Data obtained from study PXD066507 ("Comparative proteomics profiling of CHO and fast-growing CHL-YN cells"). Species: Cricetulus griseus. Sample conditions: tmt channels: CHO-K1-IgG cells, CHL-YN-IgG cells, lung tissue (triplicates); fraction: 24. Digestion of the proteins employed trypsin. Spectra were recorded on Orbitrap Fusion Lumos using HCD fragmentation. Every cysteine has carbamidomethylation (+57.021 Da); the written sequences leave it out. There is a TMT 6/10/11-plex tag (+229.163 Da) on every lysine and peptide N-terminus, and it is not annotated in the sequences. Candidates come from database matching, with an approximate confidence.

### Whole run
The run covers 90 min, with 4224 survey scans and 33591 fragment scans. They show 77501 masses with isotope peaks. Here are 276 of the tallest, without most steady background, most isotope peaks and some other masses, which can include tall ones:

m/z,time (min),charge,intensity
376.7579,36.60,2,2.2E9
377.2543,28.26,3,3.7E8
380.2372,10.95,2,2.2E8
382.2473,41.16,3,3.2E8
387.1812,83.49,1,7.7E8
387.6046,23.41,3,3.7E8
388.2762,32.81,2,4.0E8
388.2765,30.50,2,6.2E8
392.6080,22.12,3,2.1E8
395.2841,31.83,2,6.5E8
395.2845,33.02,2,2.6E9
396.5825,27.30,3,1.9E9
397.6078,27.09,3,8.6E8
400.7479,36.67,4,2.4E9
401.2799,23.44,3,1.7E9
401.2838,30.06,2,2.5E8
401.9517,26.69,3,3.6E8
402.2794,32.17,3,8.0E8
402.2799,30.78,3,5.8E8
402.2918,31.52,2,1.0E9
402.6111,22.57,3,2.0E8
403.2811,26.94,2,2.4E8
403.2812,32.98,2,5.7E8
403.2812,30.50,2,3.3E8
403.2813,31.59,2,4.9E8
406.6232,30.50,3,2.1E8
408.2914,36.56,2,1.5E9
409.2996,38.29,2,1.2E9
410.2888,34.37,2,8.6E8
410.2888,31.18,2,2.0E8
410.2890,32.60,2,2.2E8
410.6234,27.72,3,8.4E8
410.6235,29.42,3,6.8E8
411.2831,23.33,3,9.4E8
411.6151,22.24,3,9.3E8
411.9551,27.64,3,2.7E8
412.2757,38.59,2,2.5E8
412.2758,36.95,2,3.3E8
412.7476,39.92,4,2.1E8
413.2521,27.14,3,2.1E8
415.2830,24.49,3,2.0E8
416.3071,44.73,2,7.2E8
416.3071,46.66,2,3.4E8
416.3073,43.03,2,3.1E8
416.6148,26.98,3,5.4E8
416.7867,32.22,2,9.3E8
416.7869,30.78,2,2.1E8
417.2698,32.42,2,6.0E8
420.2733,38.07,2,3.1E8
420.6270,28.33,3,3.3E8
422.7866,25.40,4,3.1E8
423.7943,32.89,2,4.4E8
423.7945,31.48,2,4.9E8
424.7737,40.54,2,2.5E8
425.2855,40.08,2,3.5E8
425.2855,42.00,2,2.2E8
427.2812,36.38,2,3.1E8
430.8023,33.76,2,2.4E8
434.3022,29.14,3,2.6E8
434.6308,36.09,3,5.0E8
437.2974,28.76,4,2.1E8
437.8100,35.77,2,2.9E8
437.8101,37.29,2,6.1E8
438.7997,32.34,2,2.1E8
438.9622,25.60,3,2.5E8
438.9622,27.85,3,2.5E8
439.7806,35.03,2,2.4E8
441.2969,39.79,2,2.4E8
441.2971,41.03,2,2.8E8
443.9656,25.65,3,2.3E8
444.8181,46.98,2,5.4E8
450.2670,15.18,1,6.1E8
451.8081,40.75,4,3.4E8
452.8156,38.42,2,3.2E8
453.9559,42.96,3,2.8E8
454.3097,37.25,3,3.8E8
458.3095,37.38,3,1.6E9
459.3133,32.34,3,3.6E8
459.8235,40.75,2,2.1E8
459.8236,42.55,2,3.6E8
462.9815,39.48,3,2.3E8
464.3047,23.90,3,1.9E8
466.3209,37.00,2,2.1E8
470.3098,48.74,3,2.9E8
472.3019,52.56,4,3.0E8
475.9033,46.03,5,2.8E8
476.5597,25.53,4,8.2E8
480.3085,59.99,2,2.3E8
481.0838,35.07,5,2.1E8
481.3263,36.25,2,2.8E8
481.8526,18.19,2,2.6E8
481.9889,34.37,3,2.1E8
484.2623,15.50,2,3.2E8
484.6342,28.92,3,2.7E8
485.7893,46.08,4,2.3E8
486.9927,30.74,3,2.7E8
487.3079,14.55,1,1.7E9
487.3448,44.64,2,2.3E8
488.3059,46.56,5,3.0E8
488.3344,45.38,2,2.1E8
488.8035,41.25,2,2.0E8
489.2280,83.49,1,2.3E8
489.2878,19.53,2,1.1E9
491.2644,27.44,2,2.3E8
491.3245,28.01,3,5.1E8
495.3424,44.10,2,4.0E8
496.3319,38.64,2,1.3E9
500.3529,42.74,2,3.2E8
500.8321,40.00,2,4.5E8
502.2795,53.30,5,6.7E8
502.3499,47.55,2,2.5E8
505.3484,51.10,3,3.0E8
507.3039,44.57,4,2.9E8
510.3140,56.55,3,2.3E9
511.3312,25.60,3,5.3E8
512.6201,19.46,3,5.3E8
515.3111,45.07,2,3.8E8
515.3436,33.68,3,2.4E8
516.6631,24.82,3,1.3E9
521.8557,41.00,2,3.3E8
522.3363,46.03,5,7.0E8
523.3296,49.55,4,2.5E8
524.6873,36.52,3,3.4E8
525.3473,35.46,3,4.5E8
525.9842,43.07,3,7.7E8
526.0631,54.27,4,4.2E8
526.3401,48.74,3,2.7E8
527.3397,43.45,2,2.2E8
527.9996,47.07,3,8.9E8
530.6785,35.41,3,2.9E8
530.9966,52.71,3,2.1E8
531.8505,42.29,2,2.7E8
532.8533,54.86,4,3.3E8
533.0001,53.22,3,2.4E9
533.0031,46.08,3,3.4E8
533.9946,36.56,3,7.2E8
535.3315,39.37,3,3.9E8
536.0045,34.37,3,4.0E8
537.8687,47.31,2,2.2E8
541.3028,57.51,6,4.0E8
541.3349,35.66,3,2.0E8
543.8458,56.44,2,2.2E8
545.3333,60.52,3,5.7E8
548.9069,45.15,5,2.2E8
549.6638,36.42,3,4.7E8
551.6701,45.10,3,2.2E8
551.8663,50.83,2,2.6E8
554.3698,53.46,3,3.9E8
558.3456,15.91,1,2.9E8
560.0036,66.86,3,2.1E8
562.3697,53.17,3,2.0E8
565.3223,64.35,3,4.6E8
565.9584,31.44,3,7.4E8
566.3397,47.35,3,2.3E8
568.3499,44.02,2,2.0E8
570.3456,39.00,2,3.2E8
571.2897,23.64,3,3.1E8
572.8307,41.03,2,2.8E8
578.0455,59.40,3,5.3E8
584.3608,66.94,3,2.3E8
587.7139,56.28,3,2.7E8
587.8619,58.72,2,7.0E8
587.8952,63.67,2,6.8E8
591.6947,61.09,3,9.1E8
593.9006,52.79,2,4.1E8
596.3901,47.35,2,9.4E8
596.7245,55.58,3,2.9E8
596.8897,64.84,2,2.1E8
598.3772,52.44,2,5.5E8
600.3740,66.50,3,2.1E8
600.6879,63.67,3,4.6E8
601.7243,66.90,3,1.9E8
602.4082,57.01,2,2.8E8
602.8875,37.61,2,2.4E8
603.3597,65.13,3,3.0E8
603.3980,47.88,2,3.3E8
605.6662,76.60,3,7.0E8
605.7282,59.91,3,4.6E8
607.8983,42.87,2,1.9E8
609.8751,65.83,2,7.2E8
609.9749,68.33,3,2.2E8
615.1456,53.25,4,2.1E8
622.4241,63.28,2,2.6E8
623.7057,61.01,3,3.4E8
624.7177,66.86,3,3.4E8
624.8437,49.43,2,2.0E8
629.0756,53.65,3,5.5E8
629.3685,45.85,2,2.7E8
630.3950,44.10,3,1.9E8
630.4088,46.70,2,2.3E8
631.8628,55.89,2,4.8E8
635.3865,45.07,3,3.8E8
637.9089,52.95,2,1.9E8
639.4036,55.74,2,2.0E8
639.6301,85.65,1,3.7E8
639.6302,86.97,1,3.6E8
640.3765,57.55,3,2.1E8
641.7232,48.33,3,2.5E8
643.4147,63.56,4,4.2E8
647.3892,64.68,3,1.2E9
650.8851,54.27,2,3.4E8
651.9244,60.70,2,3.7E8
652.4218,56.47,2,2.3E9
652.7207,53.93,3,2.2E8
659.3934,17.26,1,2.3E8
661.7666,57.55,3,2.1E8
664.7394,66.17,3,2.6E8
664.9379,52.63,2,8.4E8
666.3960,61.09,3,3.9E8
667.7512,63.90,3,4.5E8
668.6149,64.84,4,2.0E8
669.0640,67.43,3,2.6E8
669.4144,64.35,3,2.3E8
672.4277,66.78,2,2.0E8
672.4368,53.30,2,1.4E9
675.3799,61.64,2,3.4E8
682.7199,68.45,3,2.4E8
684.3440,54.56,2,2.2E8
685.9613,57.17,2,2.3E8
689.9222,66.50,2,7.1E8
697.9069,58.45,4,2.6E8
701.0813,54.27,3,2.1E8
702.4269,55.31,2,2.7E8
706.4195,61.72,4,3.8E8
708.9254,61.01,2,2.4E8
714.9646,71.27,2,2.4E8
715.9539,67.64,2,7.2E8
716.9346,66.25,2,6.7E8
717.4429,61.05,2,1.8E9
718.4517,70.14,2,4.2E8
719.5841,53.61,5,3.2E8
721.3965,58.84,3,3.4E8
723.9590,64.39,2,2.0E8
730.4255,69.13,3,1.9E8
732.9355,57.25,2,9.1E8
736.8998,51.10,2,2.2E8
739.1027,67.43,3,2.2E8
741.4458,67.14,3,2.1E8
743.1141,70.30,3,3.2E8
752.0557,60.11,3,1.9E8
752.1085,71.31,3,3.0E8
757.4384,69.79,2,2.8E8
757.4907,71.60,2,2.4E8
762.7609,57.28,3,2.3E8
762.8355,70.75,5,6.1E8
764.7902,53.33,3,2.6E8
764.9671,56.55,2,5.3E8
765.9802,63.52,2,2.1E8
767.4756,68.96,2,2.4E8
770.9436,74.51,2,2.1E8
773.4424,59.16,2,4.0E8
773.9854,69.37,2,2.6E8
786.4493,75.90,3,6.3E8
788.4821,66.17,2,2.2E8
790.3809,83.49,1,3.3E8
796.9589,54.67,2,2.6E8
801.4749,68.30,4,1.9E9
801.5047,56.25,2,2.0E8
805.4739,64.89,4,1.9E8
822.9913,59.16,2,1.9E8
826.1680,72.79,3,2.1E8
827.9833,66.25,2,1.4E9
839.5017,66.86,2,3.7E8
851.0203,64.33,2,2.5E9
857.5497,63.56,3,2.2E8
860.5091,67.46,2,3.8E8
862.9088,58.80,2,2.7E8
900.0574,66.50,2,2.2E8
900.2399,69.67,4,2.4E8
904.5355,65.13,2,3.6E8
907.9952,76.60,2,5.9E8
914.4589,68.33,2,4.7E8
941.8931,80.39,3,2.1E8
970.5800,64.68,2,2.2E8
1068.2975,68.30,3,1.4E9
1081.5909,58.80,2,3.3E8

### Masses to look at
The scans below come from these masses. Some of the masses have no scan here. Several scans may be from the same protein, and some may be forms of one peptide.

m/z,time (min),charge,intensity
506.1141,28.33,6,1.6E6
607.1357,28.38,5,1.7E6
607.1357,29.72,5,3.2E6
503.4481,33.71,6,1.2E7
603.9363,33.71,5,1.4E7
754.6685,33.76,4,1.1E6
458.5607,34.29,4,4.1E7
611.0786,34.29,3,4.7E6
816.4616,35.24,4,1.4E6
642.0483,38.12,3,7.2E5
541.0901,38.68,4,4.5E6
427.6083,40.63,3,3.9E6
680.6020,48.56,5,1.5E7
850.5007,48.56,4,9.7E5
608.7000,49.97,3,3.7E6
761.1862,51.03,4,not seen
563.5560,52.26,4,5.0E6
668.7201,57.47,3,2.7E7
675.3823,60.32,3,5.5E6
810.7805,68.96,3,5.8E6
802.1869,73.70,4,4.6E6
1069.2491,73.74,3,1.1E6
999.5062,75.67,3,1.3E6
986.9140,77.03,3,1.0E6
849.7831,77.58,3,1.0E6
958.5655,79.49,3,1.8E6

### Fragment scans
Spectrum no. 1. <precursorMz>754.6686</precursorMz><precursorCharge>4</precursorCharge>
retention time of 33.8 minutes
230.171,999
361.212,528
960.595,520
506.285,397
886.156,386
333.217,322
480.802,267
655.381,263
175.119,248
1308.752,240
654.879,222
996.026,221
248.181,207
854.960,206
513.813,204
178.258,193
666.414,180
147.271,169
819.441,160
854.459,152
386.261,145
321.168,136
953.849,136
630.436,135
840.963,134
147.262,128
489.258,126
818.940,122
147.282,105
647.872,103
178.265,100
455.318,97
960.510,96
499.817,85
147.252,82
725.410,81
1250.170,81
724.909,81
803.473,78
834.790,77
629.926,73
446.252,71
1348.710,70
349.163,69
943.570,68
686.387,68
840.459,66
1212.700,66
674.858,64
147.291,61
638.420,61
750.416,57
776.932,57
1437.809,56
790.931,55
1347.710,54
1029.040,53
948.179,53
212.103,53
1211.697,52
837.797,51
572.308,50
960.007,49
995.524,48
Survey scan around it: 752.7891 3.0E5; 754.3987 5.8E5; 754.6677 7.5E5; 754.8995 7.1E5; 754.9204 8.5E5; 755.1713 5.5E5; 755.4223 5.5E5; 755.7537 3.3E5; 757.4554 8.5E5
Ions assigned:
175.12,y1 +R
506.29,y4 +PPH
960.60,y6 +PK
480.80,y6++
1211.70,y9 +GGH
1308.75,y10 +P
654.88,y10++
995.52,y19++
361.21,b1 +M
572.31,b4 +PGG
513.81,b6++ +PK
647.87,b10++
724.91,b12++ +PG
818.94,b14++ +MG
854.46,b15++ +A
960.01,b18++ +PGG
489.26,y4-NH3
943.57,y6-NH3
333.22,a1
750.42,parent-NH3++++
212.10,int PGG
349.16,int PGGH
455.32,int PK
666.41,int PGGPK
803.47,int PGGHPK
230.17,whole tag
655.38,y10++ isotope
725.41,b12++ isotope
819.44,b14++ isotope
854.96,b15++ isotope
960.51,b18++ isotope
1212.70,y9 isotope
Peptide candidates:
- MPGGPKPGGGPGMGAPGGHPKPPHR	almost certain

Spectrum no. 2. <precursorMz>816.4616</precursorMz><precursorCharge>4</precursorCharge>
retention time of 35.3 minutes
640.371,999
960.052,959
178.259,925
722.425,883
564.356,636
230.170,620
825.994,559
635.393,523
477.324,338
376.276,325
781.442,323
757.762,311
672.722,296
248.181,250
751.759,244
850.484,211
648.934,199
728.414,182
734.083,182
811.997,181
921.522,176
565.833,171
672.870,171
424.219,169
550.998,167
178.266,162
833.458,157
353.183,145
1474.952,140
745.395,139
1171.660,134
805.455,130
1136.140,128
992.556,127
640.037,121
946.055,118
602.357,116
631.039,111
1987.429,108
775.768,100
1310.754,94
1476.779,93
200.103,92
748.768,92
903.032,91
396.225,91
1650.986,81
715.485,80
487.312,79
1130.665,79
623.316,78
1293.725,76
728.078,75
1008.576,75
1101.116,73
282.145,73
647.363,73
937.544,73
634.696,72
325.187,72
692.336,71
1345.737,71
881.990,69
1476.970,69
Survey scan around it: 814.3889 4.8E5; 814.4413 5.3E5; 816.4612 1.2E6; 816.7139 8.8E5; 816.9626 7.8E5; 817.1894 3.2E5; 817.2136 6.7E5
Ions assigned:
376.28,y1 +K
477.32,y2 +T
564.36,y3 +S
635.39,y4 +A
722.43,y5 +S
850.48,y6 +Q
921.52,y7 +A
992.56,y8 +A
672.87,y12++
715.49,b2 +QK
1130.67,b6
565.83,b6++
1293.73,b7 +Y
647.36,b7++
1650.99,b8 +K
825.99,b8++
551.00,b8+++
903.03,b10++ +PG
602.36,b10+++
960.05,b11++ +N
640.37,b11+++
1008.58,b12++ +P
672.72,b12+++
734.08,b14+++ +PS
1136.14,b15++ +A
757.76,b15+++
1171.66,b16++ +A
781.44,b16+++
833.46,y6-NH3
200.10,int AQ
282.15,int PPS
353.18,int PPSA
424.22,int PPSAA
230.17,whole tag
Peptide candidates:
- QKTGQEYKPGNPPSAAAQSASTK	almost certain

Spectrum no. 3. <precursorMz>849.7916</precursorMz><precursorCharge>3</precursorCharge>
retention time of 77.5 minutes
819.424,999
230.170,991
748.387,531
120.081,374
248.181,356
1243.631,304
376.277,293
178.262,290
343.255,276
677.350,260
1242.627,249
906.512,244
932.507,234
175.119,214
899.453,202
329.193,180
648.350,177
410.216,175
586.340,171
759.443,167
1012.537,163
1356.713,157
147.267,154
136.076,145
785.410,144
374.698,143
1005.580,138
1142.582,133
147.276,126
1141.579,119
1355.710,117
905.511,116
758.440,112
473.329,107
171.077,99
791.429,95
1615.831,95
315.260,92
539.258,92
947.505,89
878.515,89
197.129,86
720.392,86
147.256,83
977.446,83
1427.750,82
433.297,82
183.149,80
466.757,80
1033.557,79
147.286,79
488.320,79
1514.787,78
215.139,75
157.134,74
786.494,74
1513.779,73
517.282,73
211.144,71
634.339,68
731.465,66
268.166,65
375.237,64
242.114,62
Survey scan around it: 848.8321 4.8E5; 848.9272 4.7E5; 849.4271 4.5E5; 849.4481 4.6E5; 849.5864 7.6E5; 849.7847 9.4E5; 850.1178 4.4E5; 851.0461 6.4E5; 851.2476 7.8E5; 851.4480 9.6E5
Ions assigned:
175.12,y1 +R
375.24,y3 +SL
488.32,y4 +L
648.35,y5 +C
785.41,y6 +H
899.45,y7 +N
1012.54,y8 +L
1141.58,y9 +E
1242.63,y10 +T
1355.71,y11 +L
1513.78,y13 +SA
343.26,b1 +L
677.35,b4 +SSC
748.39,b5 +A
819.42,b6 +A
932.51,b7 +L
1033.56,b8 +T
315.26,a1
720.39,a5
791.43,a6
230.17,whole tag
1142.58,y9 isotope
1243.63,y10 isotope
1356.71,y11 isotope
1514.79,y13 isotope
Peptide candidates:
- LSSCAALTSALTELNHCLSLR isolated at M+1	highly likely

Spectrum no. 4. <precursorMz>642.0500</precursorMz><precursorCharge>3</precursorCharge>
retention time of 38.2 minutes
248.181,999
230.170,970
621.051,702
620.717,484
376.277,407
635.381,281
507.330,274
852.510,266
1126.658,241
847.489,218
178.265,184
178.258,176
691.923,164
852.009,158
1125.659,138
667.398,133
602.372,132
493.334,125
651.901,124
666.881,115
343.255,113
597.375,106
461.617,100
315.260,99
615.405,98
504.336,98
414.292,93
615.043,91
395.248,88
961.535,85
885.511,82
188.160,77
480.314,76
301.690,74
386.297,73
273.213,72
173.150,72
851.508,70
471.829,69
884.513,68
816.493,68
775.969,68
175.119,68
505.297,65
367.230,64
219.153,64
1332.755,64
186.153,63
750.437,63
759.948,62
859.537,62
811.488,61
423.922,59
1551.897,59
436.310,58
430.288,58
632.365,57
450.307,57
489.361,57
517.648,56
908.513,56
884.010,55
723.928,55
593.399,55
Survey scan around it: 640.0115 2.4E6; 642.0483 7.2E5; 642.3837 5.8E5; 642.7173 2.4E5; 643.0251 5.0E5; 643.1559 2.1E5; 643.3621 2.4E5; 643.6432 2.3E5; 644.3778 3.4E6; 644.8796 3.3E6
Ions assigned:
376.28,y1 +K
504.34,y2 +Q
667.40,y3 +Y
343.26,b1 +L
414.29,b2 +A
450.31,b4++ +QK
507.33,b5++ +N
750.44,y4-CH4SO
847.49,y5-CH4SO
961.54,y6-CH4SO
315.26,a1
386.30,a2
620.72,parent-CH4SO+++
230.17,whole tag
621.05,parent-CH4SO+++ isotope
Peptide candidates:
- LAQKNPM(ox)YQK	highly likely

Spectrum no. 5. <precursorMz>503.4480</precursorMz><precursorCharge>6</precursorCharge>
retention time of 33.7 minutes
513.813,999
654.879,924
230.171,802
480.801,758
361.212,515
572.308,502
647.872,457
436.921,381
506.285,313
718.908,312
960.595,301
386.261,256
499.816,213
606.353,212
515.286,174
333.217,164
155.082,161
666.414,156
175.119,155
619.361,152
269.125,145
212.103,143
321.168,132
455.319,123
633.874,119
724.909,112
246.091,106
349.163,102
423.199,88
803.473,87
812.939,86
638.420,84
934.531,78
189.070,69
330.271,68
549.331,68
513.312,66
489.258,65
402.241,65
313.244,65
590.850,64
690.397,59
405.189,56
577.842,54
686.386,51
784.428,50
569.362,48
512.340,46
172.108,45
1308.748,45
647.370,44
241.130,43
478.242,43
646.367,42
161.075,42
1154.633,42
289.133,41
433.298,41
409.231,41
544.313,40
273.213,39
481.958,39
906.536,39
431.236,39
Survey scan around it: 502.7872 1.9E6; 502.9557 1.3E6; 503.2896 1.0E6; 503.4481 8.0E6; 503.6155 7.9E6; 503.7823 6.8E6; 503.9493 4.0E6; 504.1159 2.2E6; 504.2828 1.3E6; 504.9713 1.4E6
Same neutral mass as scan 1, in a different charge state and at about the same time. Shared peaks include that scan's b10++, b12++, y1, y4, y6, y6++, y10 and y10++.
Ions assigned:
175.12,y1 +R
409.23,y3 +PH
506.29,y4 +P
960.60,y6 +PK
480.80,y6++
549.33,y7++ +H
577.84,y8++ +G
606.35,y9++ +G
1308.75,y10 +P
654.88,y10++
436.92,y10+++
690.40,y11++ +A
718.91,y12++ +G
784.43,y13++ +M
812.94,y14++ +G
361.21,b1 +M
515.29,b3 +PG
572.31,b4 +G
513.81,b6++ +PK
590.85,b8++ +PG
619.36,b9++ +G
647.87,b10++ +G
724.91,b12++ +PG
489.26,y4-NH3
646.37,y10-NH3++
333.22,a1
544.31,a4
155.08,int PG
161.08,int GM-CO
189.07,int GM
212.10,int PGG
246.09,int GMG
269.13,int PGGG
349.16,int PGGH
423.20,int PGGGPG
455.32,int PK
512.34,int GPK
569.36,int GGPK
666.41,int PGGPK
803.47,int PGGHPK
230.17,whole tag
Peptide candidates:
- MPGGPKPGGGPGMGAPGGHPKPPHR	almost certain

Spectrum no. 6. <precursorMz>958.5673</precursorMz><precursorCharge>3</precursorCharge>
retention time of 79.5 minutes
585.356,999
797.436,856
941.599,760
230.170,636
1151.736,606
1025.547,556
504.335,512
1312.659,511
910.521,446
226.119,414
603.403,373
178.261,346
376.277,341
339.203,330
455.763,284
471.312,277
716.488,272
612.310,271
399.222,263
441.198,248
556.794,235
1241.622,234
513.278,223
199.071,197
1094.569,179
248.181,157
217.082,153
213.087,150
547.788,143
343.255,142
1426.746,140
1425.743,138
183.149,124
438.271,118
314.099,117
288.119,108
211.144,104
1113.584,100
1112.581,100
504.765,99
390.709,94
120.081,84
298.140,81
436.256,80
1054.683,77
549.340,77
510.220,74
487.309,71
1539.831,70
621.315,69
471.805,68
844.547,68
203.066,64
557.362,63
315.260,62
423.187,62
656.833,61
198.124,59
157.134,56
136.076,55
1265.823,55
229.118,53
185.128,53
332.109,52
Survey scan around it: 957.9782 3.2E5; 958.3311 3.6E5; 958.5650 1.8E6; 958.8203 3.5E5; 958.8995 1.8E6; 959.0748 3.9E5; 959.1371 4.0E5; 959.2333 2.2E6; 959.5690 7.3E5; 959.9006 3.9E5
Ions assigned:
376.28,y1 +K
504.34,y2 +Q
603.40,y3 +V
716.49,y4 +L
844.55,y5 +Q
941.60,y6 +P
1054.68,y7 +L
1151.74,y8 +P
343.26,b1 +L
471.31,b2 +Q
585.36,b3 +N
797.44,b5 +PD
910.52,b6 +L
1025.55,b7 +D
1112.58,b8 +S
1241.62,b9 +E
1312.66,b10 +A
1425.74,b11 +L
487.31,y2-NH3
1094.57,b8-H2O
315.26,a1
557.36,a3
157.13,int AL-CO
183.15,int LP-CO
185.13,int AL
198.12,int PQ-CO
199.07,int SE-H2O
203.07,int DS
211.14,int LP
213.09,int PD
217.08,int SE
226.12,int PQ
229.12,int DL
288.12,int SEA
314.10,int DSE-H2O
332.11,int DSE
339.20,int LPQ
436.26,int PLPQ
438.27,int PQLV
441.20,int PDLD
549.34,int PLPQL
230.17,whole tag
1113.58,b8 isotope
1426.75,b11 isotope
Peptide candidates:
- LQNPDLDSEALLALPLPQLVQK	almost certain

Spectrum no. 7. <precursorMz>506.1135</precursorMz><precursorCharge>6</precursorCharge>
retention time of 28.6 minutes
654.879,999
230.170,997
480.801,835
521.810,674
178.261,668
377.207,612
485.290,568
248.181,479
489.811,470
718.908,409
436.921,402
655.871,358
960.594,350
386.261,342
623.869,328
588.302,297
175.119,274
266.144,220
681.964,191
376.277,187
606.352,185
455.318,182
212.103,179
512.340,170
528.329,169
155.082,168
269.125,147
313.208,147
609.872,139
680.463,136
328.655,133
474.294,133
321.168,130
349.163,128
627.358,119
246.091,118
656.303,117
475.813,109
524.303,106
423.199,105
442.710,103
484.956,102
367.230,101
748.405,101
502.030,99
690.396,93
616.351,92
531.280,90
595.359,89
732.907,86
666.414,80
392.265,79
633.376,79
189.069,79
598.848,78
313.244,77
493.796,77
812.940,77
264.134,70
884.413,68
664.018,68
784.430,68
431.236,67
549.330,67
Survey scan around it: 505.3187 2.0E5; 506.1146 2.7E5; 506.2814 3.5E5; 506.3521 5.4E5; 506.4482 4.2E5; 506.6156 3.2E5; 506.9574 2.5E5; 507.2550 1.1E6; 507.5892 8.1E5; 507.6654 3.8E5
Relative to scan 1, the neutral mass is about 15.99 Da heavier. Recurring here: that scan's y1, y6, y6++ and y10++. Moved by the same mass, divided by the ion's charge: scan 1's b1 to 377.21, b4 to 588.30, b6++ to 521.81, b10++ to 655.87, b12++ to 732.91.
Ions assigned:
175.12,y1 +R
960.59,y6
480.80,y6++
549.33,y7++ +H
606.35,y9++ +GG
654.88,y10++ +P
436.92,y10+++
690.40,y11++ +A
718.91,y12++ +G
784.43,y13++ +M
812.94,y14++ +G
664.02,y19+++
377.21,b1 +M(ox)
531.28,b3 +PG
588.30,b4 +G
521.81,b6++ +PK
598.85,b8++ +PG
627.36,b9++ +G
655.87,b10++ +G
732.91,b12++ +PG
524.30,b4-CH4SO
155.08,int PG
189.07,int GM
212.10,int PGG
246.09,int GMG
269.13,int PGGG
349.16,int PGGH
423.20,int PGGGPG
455.32,int PK
512.34,int GPK
666.41,int PGGPK
230.17,whole tag
Peptide candidates:
- M(ox)PGGPKPGGGPGMGAPGGHPKPPHR	almost certain

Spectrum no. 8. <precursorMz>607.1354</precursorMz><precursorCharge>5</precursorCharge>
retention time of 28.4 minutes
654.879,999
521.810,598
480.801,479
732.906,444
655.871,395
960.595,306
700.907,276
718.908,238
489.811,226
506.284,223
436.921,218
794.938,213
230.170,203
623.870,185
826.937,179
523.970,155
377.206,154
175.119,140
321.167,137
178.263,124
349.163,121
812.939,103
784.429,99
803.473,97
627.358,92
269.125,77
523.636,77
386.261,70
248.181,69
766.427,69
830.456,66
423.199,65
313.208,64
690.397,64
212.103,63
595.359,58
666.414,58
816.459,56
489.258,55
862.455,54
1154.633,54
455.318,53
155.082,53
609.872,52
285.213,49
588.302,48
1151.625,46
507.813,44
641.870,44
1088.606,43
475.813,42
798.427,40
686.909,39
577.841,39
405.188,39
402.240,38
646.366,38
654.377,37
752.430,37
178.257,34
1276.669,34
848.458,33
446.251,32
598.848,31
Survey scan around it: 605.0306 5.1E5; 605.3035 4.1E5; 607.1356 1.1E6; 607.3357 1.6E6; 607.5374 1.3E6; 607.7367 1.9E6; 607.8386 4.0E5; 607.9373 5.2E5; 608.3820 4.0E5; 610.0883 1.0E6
Same neutral mass as scan 7, in a different charge state and at about the same time. The peaks in common include scan 7's y6, y6++, y10++, y10+++, y11++, y12++, y13++ and y14++.
Ions assigned:
175.12,y1 +R
506.28,y4 +PPH
960.60,y6 +PK
480.80,y6++
577.84,y8++ +GH
654.88,y10++ +PG
436.92,y10+++
690.40,y11++ +A
718.91,y12++ +G
784.43,y13++ +M
812.94,y14++ +G
377.21,b1 +M(ox)
588.30,b4 +PGG
521.81,b6++ +PK
598.85,b8++ +PG
627.36,b9++ +G
655.87,b10++ +G
732.91,b12++ +PG
798.43,b13++ +M
826.94,b14++ +G
862.46,b15++ +A
489.26,y4-NH3
646.37,y10-NH3++
155.08,int PG
212.10,int PGG
269.13,int PGGG
349.16,int PGGH
423.20,int PGGGPG
455.32,int PK
666.41,int PGGPK
803.47,int PGGHPK
230.17,whole tag
Peptide candidates:
- M(ox)PGGPKPGGGPGMGAPGGHPKPPHR	almost certain

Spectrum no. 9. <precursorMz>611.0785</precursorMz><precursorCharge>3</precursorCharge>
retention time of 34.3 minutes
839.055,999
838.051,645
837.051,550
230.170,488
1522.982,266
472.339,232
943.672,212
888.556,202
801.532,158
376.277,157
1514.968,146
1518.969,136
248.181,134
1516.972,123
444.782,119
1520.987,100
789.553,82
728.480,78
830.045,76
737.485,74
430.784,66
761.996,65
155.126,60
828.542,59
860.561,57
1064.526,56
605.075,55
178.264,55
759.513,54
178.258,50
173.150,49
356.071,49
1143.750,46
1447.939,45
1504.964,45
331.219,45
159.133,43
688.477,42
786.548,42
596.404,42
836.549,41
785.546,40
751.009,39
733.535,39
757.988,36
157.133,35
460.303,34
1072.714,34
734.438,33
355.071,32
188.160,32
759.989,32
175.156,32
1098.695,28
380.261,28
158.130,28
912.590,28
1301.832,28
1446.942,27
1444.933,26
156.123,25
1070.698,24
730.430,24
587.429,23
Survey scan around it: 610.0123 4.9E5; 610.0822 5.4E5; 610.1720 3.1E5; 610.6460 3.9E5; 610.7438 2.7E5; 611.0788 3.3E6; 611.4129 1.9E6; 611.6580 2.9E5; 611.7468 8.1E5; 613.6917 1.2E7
Ions assigned:
376.28,y1 +K
733.54,y2 +K
943.67,y4 +PL
472.34,y4++
1072.71,y5 +E
1143.75,y6 +A
751.01,y7++ +K
331.22,b1 +T
688.48,b2 +K
759.51,b3 +A
380.26,b3++
888.56,b4 +E
444.78,b4++
1098.70,b6 +PL
728.48,b7++ +K
860.56,a4
1070.70,a6
605.08,parent-H2O+++
230.17,whole tag
Peptide candidates:
- TKAEPLKK	almost certain

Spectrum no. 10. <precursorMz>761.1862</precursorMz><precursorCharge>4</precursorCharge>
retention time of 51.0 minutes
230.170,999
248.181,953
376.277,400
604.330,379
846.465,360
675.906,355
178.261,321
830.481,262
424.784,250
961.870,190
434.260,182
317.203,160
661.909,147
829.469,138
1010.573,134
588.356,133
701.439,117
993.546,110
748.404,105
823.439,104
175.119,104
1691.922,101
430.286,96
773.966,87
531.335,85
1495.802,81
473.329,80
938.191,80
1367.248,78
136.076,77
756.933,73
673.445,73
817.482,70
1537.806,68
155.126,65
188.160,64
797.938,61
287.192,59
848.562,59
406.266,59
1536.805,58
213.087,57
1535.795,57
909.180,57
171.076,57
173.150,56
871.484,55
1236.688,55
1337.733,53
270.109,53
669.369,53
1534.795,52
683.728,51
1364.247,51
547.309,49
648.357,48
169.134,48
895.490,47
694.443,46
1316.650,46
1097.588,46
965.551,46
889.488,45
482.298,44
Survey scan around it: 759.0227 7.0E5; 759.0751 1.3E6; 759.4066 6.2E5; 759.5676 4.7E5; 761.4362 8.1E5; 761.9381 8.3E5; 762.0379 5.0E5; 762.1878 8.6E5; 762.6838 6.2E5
Ions assigned:
376.28,y1 +K
848.56,y3 +KD
424.78,y3++
482.30,y4++ +D
1236.69,y7 +GSE
1337.73,y8 +T
669.37,y8++
1495.80,y10 +SA
748.40,y10++
797.94,y11++ +V
1691.92,y12 +P
846.47,y12++
683.73,y13+++ +K
871.48,y18+++
909.18,y19+++ +L
317.20,b1 +S
430.29,b2 +L
531.34,b3 +T
588.36,b4 +G
701.44,b5 +I
830.48,b6 +E
993.55,b7 +Y
675.91,b8++ +K
773.97,b10++ +PV
817.48,b11++ +S
1097.59,b17++
889.49,b19+++ +KD
673.45,a5
965.55,a7
756.93,parent-NH3++++
136.08,Imm-Y
230.17,whole tag
Peptide candidates:
- SLTGIEYKPVSATGSEDKDK	almost certain

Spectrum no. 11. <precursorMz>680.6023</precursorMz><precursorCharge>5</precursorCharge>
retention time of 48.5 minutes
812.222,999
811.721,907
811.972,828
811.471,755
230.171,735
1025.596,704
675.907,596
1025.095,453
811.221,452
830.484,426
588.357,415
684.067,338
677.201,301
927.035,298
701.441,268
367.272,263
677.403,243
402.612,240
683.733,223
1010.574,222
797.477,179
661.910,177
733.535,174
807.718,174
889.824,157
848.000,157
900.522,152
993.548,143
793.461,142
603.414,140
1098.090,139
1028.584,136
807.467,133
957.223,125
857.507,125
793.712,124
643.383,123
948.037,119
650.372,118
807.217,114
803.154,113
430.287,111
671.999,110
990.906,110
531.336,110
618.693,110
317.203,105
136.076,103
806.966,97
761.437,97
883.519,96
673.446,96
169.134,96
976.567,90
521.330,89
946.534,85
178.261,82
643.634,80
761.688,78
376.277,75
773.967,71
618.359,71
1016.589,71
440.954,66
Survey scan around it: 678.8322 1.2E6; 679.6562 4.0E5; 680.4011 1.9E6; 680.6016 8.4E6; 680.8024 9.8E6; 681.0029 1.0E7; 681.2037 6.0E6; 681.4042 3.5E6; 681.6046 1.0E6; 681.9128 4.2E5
Against scan 10, the neutral mass is about 357.26 Da heavier. Shared peaks include that scan's b3, b4, b5, b6, b7, b8++, b10++ and y1. Moved by the same mass, divided by the ion's charge: scan 10's y3++ to 603.41 (y4++ here), y8++ to 848.00 (y9++ here), y10++ to 927.04 (y11++ here), y11++ to 976.57 (y12++ here), y12++ to 1025.10 (y13++ here).
Ions assigned:
376.28,y1 +K
733.54,y2 +K
367.27,y2++
603.41,y4++ +KD
402.61,y4+++
440.95,y5+++ +D
797.48,y8++ +GSE
848.00,y9++ +T
883.52,y10++ +A
927.04,y11++ +S
618.36,y11+++
976.57,y12++ +V
1025.10,y13++ +P
683.73,y13+++
317.20,b1 +S
430.29,b2 +L
531.34,b3 +T
588.36,b4 +G
701.44,b5 +I
830.48,b6 +E
993.55,b7 +Y
675.91,b8++ +K
773.97,b10++ +PV
1016.59,y13-NH3++
673.45,a5
677.20,parent-NH3^5
650.37,int EYK
136.08,Imm-Y
230.17,whole tag
618.69,y11+++ isotope
677.40,parent-NH3^5 isotope
684.07,y13+++ isotope
1025.60,y13++ isotope
Peptide candidates:
- SLTGIEYKPVSATGSEDKDKK	almost certain

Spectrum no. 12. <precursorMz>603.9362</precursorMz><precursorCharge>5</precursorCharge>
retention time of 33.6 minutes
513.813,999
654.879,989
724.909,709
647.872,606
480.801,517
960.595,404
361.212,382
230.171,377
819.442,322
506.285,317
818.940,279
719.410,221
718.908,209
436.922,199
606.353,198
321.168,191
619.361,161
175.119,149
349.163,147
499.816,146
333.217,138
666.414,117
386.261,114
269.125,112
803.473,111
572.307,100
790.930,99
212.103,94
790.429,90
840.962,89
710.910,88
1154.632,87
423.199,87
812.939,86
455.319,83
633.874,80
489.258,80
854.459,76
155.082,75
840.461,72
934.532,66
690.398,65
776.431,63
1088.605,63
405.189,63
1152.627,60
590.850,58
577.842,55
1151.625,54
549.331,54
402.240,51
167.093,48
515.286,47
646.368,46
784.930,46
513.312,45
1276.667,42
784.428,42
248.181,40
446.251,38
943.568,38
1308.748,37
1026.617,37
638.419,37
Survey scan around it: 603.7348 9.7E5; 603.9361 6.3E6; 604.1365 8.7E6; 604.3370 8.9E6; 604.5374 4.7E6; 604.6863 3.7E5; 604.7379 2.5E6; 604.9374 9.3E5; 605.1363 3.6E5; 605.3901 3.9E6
Same neutral mass as scan 5, in a different charge state and at about the same time. The peaks in common include that scan's y9++, y10, y10++, y10+++, y11++, y12++, y13++ and y14++.
Ions assigned:
175.12,y1 +R
506.29,y4 +PPH
960.60,y6 +PK
480.80,y6++
549.33,y7++ +H
577.84,y8++ +G
606.35,y9++ +G
1308.75,y10 +P
654.88,y10++
436.92,y10+++
690.40,y11++ +A
718.91,y12++ +G
784.43,y13++ +M
812.94,y14++ +G
361.21,b1 +M
515.29,b3 +PG
572.31,b4 +G
1026.62,b6 +PK
513.81,b6++
590.85,b8++ +PG
619.36,b9++ +G
647.87,b10++ +G
724.91,b12++ +PG
790.43,b13++ +M
818.94,b14++ +G
854.46,b15++ +A
489.26,y4-NH3
943.57,y6-NH3
646.37,y10-NH3++
333.22,a1
155.08,int PG
212.10,int PGG
269.13,int PGGG
349.16,int PGGH
423.20,int PGGGPG
455.32,int PK
666.41,int PGGPK
803.47,int PGGHPK
230.17,whole tag
719.41,y12++ isotope
784.93,y13++ isotope
790.93,b13++ isotope
819.44,b14++ isotope
Peptide candidates:
- MPGGPKPGGGPGMGAPGGHPKPPHR	almost certain

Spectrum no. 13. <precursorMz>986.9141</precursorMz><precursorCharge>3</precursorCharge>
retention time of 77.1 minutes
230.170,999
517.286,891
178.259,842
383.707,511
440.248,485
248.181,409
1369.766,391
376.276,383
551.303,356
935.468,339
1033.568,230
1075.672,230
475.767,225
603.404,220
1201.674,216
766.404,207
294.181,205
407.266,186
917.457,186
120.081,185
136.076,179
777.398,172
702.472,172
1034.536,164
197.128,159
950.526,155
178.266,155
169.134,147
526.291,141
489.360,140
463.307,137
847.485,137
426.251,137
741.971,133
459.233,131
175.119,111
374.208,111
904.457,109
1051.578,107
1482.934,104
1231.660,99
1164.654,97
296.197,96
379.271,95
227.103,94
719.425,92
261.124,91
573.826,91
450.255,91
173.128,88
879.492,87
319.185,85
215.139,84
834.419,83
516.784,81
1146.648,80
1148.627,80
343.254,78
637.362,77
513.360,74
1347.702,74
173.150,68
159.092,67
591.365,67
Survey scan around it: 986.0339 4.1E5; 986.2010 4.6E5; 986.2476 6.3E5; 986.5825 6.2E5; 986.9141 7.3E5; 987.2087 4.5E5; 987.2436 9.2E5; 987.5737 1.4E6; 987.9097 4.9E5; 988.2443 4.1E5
Ions assigned:
376.28,y1 +K
489.36,y2 +I
603.40,y3 +N
702.47,y4 +V
1075.67,y7 +PYI
450.26,b2 +GY
551.30,b3 +T
777.40,b5 +PE
834.42,b6 +G
935.47,b7 +T
1034.54,b8 +V
917.46,b7-H2O
294.18,int PPV
374.21,int LPY
407.27,int PPVL
136.08,Imm-Y
230.17,whole tag
Peptide candidates:
- GYTPEGTVLTVQPPVLPYIVNIK isolated at M+2	almost certain

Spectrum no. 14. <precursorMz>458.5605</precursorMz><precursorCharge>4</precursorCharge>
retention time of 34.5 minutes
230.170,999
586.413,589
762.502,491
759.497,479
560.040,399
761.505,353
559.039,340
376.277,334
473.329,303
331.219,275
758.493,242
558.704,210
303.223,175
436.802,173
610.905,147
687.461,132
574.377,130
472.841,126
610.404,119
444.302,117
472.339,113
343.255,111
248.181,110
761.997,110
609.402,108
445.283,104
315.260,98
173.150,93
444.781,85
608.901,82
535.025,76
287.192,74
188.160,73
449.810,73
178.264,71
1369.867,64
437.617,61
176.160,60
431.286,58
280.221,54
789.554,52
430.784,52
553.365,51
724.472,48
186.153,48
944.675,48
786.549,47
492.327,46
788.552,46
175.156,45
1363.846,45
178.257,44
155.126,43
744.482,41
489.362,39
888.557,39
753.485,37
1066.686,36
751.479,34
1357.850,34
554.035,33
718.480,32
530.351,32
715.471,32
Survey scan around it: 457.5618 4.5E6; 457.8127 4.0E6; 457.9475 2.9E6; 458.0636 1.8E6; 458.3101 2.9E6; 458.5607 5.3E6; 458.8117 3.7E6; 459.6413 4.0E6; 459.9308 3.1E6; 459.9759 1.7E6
The same neutral mass as scan 9, at another charge and at about the same time. Shared peaks include that scan's b1, b4, b4++, y1 and y4++.
Ions assigned:
376.28,y1 +K
472.34,y4++ +PLK
331.22,b1 +T
888.56,b4 +KAE
444.78,b4++
303.22,a1
230.17,whole tag
472.84,y4++ isotope
Peptide candidates:
- TKAEPLKK	highly likely

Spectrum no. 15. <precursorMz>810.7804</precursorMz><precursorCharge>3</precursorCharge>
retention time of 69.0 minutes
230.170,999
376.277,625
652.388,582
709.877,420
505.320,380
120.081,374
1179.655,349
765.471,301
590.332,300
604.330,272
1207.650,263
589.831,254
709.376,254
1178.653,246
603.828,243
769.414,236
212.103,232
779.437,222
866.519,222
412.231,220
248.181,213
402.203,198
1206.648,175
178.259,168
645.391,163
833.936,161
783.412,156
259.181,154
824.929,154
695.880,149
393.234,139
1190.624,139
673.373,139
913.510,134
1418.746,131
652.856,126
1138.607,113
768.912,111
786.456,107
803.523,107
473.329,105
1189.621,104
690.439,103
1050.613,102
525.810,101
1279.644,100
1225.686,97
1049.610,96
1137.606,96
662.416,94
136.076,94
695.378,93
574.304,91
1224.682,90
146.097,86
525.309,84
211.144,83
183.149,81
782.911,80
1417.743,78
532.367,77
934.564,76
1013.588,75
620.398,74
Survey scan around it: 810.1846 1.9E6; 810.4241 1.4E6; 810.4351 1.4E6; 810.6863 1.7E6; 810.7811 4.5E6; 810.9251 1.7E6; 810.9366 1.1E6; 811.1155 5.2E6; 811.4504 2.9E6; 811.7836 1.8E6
Ions assigned:
376.28,y1 +K
505.32,y2 +E
652.39,y3 +F
765.47,y4 +L
866.52,y5 +T
1013.59,y6 +F
1224.68,y8 +PN
393.23,b1 +Y
662.42,b3 +IR
1206.65,b9
603.83,b9++
1417.74,b11 +PN
709.38,b11++
782.91,b12++ +F
1207.65,y8-NH3
604.33,y8-NH3++
645.39,b3-NH3
913.51,b7-NH3
1189.62,b9-NH3
1178.65,a9
212.10,int PN
120.08,Imm-F
136.08,Imm-Y
230.17,whole tag
709.88,b11++ isotope
1179.66,a9 isotope
1190.62,b9-NH3 isotope
1225.69,y8 isotope
1418.75,b11 isotope
Peptide candidates:
- YIRPGGGFEPNFTLFEK	almost certain

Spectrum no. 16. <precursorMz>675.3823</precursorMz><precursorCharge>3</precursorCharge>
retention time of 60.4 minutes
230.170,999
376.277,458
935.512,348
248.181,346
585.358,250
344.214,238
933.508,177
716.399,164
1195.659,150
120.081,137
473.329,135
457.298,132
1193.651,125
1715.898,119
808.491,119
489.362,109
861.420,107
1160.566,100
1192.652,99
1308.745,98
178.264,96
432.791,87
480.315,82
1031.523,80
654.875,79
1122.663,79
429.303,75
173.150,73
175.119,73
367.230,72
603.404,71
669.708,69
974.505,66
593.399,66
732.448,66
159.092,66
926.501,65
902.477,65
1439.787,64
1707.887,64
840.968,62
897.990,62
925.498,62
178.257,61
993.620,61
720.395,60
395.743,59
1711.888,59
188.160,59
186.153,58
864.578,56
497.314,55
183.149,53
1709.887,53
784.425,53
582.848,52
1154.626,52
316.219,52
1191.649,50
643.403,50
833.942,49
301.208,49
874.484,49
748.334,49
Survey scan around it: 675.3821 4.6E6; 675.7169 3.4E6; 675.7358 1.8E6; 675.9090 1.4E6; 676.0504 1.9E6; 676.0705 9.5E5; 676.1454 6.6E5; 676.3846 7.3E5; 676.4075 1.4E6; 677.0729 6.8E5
Ions assigned:
376.28,y1 +K
864.58,y3 +MK
432.79,y3++
993.62,y4 +E
497.31,y4++
1122.66,y5 +E
1308.75,y6 +W
654.88,y6++
1439.79,y7 +M
720.40,y7++
784.43,y8++ +Q
840.97,y9++ +L
344.21,b1 +N
457.30,b2 +L
585.36,b3 +Q
716.40,b4 +M
902.48,b5 +W
1031.52,b6 +E
1160.57,b7 +E
316.22,a1
429.30,a2
874.48,a5
669.71,parent-NH3+++
159.09,Imm-W
230.17,whole tag
Peptide candidates:
- NLQMWEEMKK	almost certain

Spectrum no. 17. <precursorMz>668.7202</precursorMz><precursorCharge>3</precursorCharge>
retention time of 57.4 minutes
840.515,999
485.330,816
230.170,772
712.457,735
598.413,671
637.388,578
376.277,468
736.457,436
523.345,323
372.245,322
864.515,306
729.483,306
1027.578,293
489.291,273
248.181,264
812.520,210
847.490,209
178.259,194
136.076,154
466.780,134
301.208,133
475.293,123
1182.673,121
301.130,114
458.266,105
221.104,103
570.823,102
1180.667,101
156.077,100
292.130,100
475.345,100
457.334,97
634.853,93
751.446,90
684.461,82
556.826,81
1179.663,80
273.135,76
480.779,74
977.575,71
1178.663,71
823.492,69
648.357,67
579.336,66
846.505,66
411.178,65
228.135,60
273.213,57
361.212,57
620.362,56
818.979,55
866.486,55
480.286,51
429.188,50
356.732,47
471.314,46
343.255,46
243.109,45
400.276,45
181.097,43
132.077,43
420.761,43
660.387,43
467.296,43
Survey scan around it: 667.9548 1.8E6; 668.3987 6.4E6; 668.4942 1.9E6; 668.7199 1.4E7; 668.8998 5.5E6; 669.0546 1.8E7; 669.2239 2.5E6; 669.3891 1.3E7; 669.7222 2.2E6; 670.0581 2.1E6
Ions assigned:
376.28,y1 +K
523.35,y2 +F
637.39,y3 +N
736.46,y4 +V
864.52,y5 +Q
1027.58,y6 +Y
301.21,b1 +A
372.25,b2 +A
485.33,b3 +L
598.41,b4 +L
712.46,b5 +N
840.52,b6 +Q
977.58,b7 +H
489.29,b7++
570.82,b8++ +Y
634.85,b9++ +Q
620.36,y3-NH3
847.49,y5-NH3
823.49,b6-NH3
480.29,b7-H2O++
480.78,b7-NH3++
273.21,a1
457.33,a3
684.46,a5
812.52,a6
228.14,int LN
243.11,int NQ
273.14,int HY-CO
292.13,int YQ
301.13,int HY
429.19,int QHY
136.08,Imm-Y
230.17,whole tag
Peptide candidates:
- AALLNQHYQVNFK	almost certain

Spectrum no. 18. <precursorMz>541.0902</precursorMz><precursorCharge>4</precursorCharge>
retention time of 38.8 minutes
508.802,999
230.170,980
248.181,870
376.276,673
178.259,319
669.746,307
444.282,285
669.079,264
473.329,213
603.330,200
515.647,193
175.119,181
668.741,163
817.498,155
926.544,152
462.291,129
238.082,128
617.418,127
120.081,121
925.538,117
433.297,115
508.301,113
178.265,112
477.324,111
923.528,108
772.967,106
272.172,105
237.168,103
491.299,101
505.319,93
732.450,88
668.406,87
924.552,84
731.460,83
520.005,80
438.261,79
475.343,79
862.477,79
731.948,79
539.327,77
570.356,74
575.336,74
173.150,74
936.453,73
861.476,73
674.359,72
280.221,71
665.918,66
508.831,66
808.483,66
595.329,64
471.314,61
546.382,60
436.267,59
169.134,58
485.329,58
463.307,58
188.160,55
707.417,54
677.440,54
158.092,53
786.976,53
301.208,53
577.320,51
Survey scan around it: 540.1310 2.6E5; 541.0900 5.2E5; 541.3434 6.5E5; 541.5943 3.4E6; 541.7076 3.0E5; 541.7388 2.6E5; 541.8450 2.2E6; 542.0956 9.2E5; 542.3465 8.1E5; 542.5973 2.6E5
Ions assigned:
376.28,y1 +K
475.34,y2 +V
546.38,y3 +A
617.42,y4 +A
732.45,y5 +D
665.92,b6++
444.28,b6+++
772.97,b8++ +VD
515.65,b8+++
808.48,b9++ +A
539.33,b9+++
230.17,whole tag
Peptide candidates:
- KAAKEDVDAAVK	almost certain

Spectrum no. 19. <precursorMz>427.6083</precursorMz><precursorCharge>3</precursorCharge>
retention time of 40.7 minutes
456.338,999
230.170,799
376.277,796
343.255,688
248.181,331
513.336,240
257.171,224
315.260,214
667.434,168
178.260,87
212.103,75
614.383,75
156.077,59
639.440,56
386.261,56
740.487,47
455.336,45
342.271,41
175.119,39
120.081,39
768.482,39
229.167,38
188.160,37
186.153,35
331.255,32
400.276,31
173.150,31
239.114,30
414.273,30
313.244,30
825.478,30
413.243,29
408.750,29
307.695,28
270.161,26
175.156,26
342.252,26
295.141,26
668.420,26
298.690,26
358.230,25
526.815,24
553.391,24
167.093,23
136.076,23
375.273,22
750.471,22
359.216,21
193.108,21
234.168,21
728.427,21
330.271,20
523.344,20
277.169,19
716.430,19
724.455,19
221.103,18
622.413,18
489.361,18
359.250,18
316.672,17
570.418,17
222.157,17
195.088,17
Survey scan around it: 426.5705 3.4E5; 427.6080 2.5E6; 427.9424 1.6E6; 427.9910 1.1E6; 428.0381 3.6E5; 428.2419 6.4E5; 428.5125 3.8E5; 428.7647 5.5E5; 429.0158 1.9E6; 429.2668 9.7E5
Ions assigned:
376.28,y1 +K
513.34,y2 +H
257.17,y2++
614.38,y3 +T
307.70,y3++
728.43,y4 +N
825.48,y5 +P
413.24,y5++
343.26,b1 +L
456.34,b2 +L
553.39,b3 +P
667.43,b4 +N
768.48,b5 +T
359.25,y1-NH3
298.69,y3-H2O++
750.47,b5-H2O
315.26,a1
639.44,a4
740.49,a5
212.10,int PN
221.10,int TH-H2O
239.11,int TH
230.17,whole tag
Peptide candidates:
- LLPNTHK	almost certain

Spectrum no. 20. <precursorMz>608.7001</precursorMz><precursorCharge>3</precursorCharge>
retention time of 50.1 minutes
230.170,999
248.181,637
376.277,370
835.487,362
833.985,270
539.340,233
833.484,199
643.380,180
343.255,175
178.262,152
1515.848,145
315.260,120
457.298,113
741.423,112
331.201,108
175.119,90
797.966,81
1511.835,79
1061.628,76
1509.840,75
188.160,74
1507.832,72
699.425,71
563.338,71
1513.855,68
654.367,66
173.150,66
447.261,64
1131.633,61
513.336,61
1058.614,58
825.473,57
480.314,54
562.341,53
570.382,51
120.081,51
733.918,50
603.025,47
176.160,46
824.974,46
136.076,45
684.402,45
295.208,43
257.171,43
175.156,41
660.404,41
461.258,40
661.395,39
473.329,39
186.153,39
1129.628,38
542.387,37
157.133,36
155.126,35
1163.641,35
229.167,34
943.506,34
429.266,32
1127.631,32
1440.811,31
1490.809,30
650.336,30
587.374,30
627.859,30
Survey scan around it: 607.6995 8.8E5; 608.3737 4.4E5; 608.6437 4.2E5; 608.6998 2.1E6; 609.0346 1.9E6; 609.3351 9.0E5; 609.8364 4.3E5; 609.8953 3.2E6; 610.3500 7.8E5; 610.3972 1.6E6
Ions assigned:
376.28,y1 +K
539.34,y2 +Y
654.37,y3 +D
563.34,y5++ +NK
627.86,y6++ +E
684.40,y7++ +L
741.42,y8++ +N
343.26,b1 +L
457.30,b2 +N
570.38,b3 +L
699.43,b4 +E
643.38,b7++ +NKD
315.26,a1
542.39,a3
603.03,parent-NH3+++
136.08,Imm-Y
230.17,whole tag
Peptide candidates:
- LNLENKDYK	almost certain

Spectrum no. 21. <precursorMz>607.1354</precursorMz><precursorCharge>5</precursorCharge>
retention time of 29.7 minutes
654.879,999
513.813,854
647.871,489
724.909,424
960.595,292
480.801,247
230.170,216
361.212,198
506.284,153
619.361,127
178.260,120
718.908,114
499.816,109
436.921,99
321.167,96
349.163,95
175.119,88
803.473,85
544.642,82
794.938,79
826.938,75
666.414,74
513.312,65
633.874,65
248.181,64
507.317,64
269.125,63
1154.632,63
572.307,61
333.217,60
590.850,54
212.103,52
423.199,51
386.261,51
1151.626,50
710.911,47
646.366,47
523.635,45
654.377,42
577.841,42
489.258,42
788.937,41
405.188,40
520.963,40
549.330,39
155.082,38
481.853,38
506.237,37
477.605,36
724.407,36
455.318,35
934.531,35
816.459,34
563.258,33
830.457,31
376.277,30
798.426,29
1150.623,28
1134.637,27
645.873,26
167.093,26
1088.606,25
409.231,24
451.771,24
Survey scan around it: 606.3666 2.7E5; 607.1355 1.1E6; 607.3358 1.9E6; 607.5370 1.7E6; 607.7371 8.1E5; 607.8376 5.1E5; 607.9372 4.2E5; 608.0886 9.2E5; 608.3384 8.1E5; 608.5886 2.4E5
Same precursor as scan 8. A modification may sit on another residue here, which would move the fragments between the two sites. Recurring here: that scan's y1, y4, y6, y6++, y8++, y10++, y10+++ and y12++.
Ions assigned:
175.12,y1 +R
409.23,y3 +PH
506.28,y4 +P
960.60,y6 +PK
480.80,y6++
549.33,y7++ +H
577.84,y8++ +G
654.88,y10++ +PG
436.92,y10+++
718.91,y12++ +GA
361.21,b1 +M
572.31,b4 +PGG
513.81,b6++ +PK
590.85,b8++ +PG
619.36,b9++ +G
647.87,b10++ +G
724.91,b12++ +PG
798.43,b13++ +M(ox)
826.94,b14++ +G
489.26,y4-NH3
646.37,y10-NH3++
333.22,a1
155.08,int PG
212.10,int PGG
269.13,int PGGG
349.16,int PGGH
423.20,int PGGGPG
455.32,int PK
666.41,int PGGPK
803.47,int PGGHPK
230.17,whole tag
Peptide candidates:
- MPGGPKPGGGPGM(ox)GAPGGHPKPPHR	almost certain

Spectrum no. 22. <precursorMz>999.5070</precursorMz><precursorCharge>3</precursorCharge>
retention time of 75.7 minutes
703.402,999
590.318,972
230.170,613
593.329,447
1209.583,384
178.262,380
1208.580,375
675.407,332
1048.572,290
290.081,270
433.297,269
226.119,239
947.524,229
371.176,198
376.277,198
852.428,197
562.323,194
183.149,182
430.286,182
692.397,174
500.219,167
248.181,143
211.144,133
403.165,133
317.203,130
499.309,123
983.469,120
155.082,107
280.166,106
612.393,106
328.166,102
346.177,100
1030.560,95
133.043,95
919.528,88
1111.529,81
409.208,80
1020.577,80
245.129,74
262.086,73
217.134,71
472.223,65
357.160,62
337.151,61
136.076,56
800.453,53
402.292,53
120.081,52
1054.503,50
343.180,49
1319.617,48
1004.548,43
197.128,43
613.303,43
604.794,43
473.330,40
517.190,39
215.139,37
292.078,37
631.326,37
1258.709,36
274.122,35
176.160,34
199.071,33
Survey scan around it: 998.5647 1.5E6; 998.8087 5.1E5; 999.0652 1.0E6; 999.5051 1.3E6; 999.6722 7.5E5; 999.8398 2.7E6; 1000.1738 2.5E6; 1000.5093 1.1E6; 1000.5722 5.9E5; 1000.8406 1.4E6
Ions assigned:
376.28,y1 +K
433.30,y2 +G
593.33,y3 +C
692.40,y4 +V
852.43,y5 +C
983.47,y6 +M
1054.50,y7 +A
1111.53,y8 +G
1208.58,y9 +P
604.79,y9++
317.20,b1 +S
430.29,b2 +L
590.32,b3 +C
703.40,b4 +I
800.45,b5 +P
947.52,b6 +F
1048.57,b7 +T
1258.71,b9 +PL
1319.62,y10-NH3
1030.56,b7-H2O
402.29,a2
562.32,a3
675.41,a4
919.53,a6
1020.58,a7
155.08,int PG
183.15,int IP-CO
211.14,int IP
217.13,int PF-CO
226.12,int QP
245.13,int PF
262.09,int CE-CO
274.12,int LC
290.08,int CE
292.08,int MC
328.17,int PFT-H2O
346.18,int PFT
357.16,int PGAM
371.18,int CIP
403.17,int LCE
472.22,int TPLC
500.22,int PLCE
517.19,int PGAMC
613.30,int PLCEL
120.08,Imm-F
133.04,Imm-C(cam)
230.17,whole tag
1209.58,y9 isotope
Peptide candidates:
- SLCIPFTPLCELQPGAMCVCGK	almost certain

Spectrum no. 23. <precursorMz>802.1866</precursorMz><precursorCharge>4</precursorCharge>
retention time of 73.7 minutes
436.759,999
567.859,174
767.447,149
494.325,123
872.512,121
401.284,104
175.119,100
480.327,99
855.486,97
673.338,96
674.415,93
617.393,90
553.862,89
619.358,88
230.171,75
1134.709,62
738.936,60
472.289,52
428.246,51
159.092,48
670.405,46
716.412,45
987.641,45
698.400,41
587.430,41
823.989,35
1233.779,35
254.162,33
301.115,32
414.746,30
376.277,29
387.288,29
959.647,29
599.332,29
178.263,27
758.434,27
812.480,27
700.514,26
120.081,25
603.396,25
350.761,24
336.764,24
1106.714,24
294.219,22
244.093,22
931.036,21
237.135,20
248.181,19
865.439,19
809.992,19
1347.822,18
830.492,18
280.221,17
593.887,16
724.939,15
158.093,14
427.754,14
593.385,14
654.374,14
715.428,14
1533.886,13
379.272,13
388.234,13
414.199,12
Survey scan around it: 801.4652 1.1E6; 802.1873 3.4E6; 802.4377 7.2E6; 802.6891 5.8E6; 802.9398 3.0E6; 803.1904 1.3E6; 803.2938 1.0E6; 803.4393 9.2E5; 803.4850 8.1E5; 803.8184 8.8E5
Ions assigned:
175.12,y1 +R
472.29,y4 +PTV
619.36,y5 +F
388.23,y6++ +R
872.51,y7 +P
436.76,y7++
673.34,y11++
865.44,y15++
587.43,b1 +K
294.22,b1++
700.51,b2 +L
350.76,b2++
401.28,b3++ +T
987.64,b4 +W
494.33,b4++
1134.71,b5 +F
567.86,b5++
1233.78,b6 +V
617.39,b6++
1347.82,b7 +N
674.42,b7++
738.94,b8++ +E
1533.89,b9 +G
767.45,b9++
823.99,b10++ +L
931.04,b12++ +VD
158.09,y1-NH3
758.43,y6-NH3
855.49,y7-NH3
427.75,y7-H2O++
428.25,y7-NH3++
959.65,a4
1106.71,a5
244.09,int NE
254.16,int PR
301.12,int NEG
414.20,int NEGL
599.33,int PRFPT
698.40,int PRFPTV
120.08,Imm-F
159.09,Imm-W
230.17,whole tag
Peptide candidates:
- KLTWFVNEGLVDGWDDPRFPTVR	almost certain

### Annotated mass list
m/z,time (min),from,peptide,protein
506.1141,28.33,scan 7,M(ox)PGGPKPGGGPGMGAPGGHPKPPHR,Sfpq
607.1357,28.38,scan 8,M(ox)PGGPKPGGGPGMGAPGGHPKPPHR,Sfpq
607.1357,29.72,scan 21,MPGGPKPGGGPGM(ox)GAPGGHPKPPHR,Sfpq
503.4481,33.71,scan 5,MPGGPKPGGGPGMGAPGGHPKPPHR,Sfpq
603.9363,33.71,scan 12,MPGGPKPGGGPGMGAPGGHPKPPHR,Sfpq
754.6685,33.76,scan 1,MPGGPKPGGGPGMGAPGGHPKPPHR,Sfpq
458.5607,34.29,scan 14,TKAEPLKK,EPRS1
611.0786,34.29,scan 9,TKAEPLKK,EPRS1
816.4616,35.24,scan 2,QKTGQEYKPGNPPSAAAQSASTK,EPRS1
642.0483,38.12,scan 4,LAQKNPM(ox)YQK,Sfpq
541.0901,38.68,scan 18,KAAKEDVDAAVK,EPRS1
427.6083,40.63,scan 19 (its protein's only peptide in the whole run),LLPNTHK,Surf2 (rests on one peptide)
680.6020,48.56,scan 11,SLTGIEYKPVSATGSEDKDKK,EPRS1
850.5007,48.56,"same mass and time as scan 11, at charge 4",SLTGIEYKPVSATGSEDKDKK,EPRS1
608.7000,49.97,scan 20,LNLENKDYK,EPRS1
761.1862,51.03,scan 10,SLTGIEYKPVSATGSEDKDK,EPRS1
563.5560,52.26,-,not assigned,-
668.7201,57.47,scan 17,AALLNQHYQVNFK,EPRS1
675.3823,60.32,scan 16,NLQMWEEMKK,EPRS1
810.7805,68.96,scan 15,YIRPGGGFEPNFTLFEK,Gpx1
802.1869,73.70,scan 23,KLTWFVNEGLVDGWDDPRFPTVR,EPRS1
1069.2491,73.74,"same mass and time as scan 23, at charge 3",KLTWFVNEGLVDGWDDPRFPTVR,EPRS1
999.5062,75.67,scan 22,SLCIPFTPLCELQPGAMCVCGK,EPRS1
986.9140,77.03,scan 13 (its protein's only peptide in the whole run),GYTPEGTVLTVQPPVLPYIVNIK isolated at M+2,Nitric oxide associated 1 (A0A8C2MNI6) (rests on one peptide)
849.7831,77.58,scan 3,LSSCAALTSALTELNHCLSLR isolated at M+1,EPRS1
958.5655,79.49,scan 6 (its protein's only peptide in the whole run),LQNPDLDSEALLALPLPQLVQK,Faah (rests on one peptide)

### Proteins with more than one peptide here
- Scans 1, 4, 5, 7, 8, 12 and 21: 2 peptides of Splicing factor proline/glutamine rich (polypyrimidine tract binding protein associated) (Sfpq, A0A8C2LX33). These scans cover residues 208-232 and 459-468 of its 703 residues.
- Scans 2, 3, 9, 10, 11, 14, 16, 17, 18, 20, 22 and 23: 11 peptides of Bifunctional glutamate/proline--tRNA ligase (EPRS1, Q7SIA2). These scans cover residues 89-109, 217-229, 319-328, 437-459, 594-602, 719-726, 770-781, 792-814, 943-963 and 1477-1498 of its 1511 residues.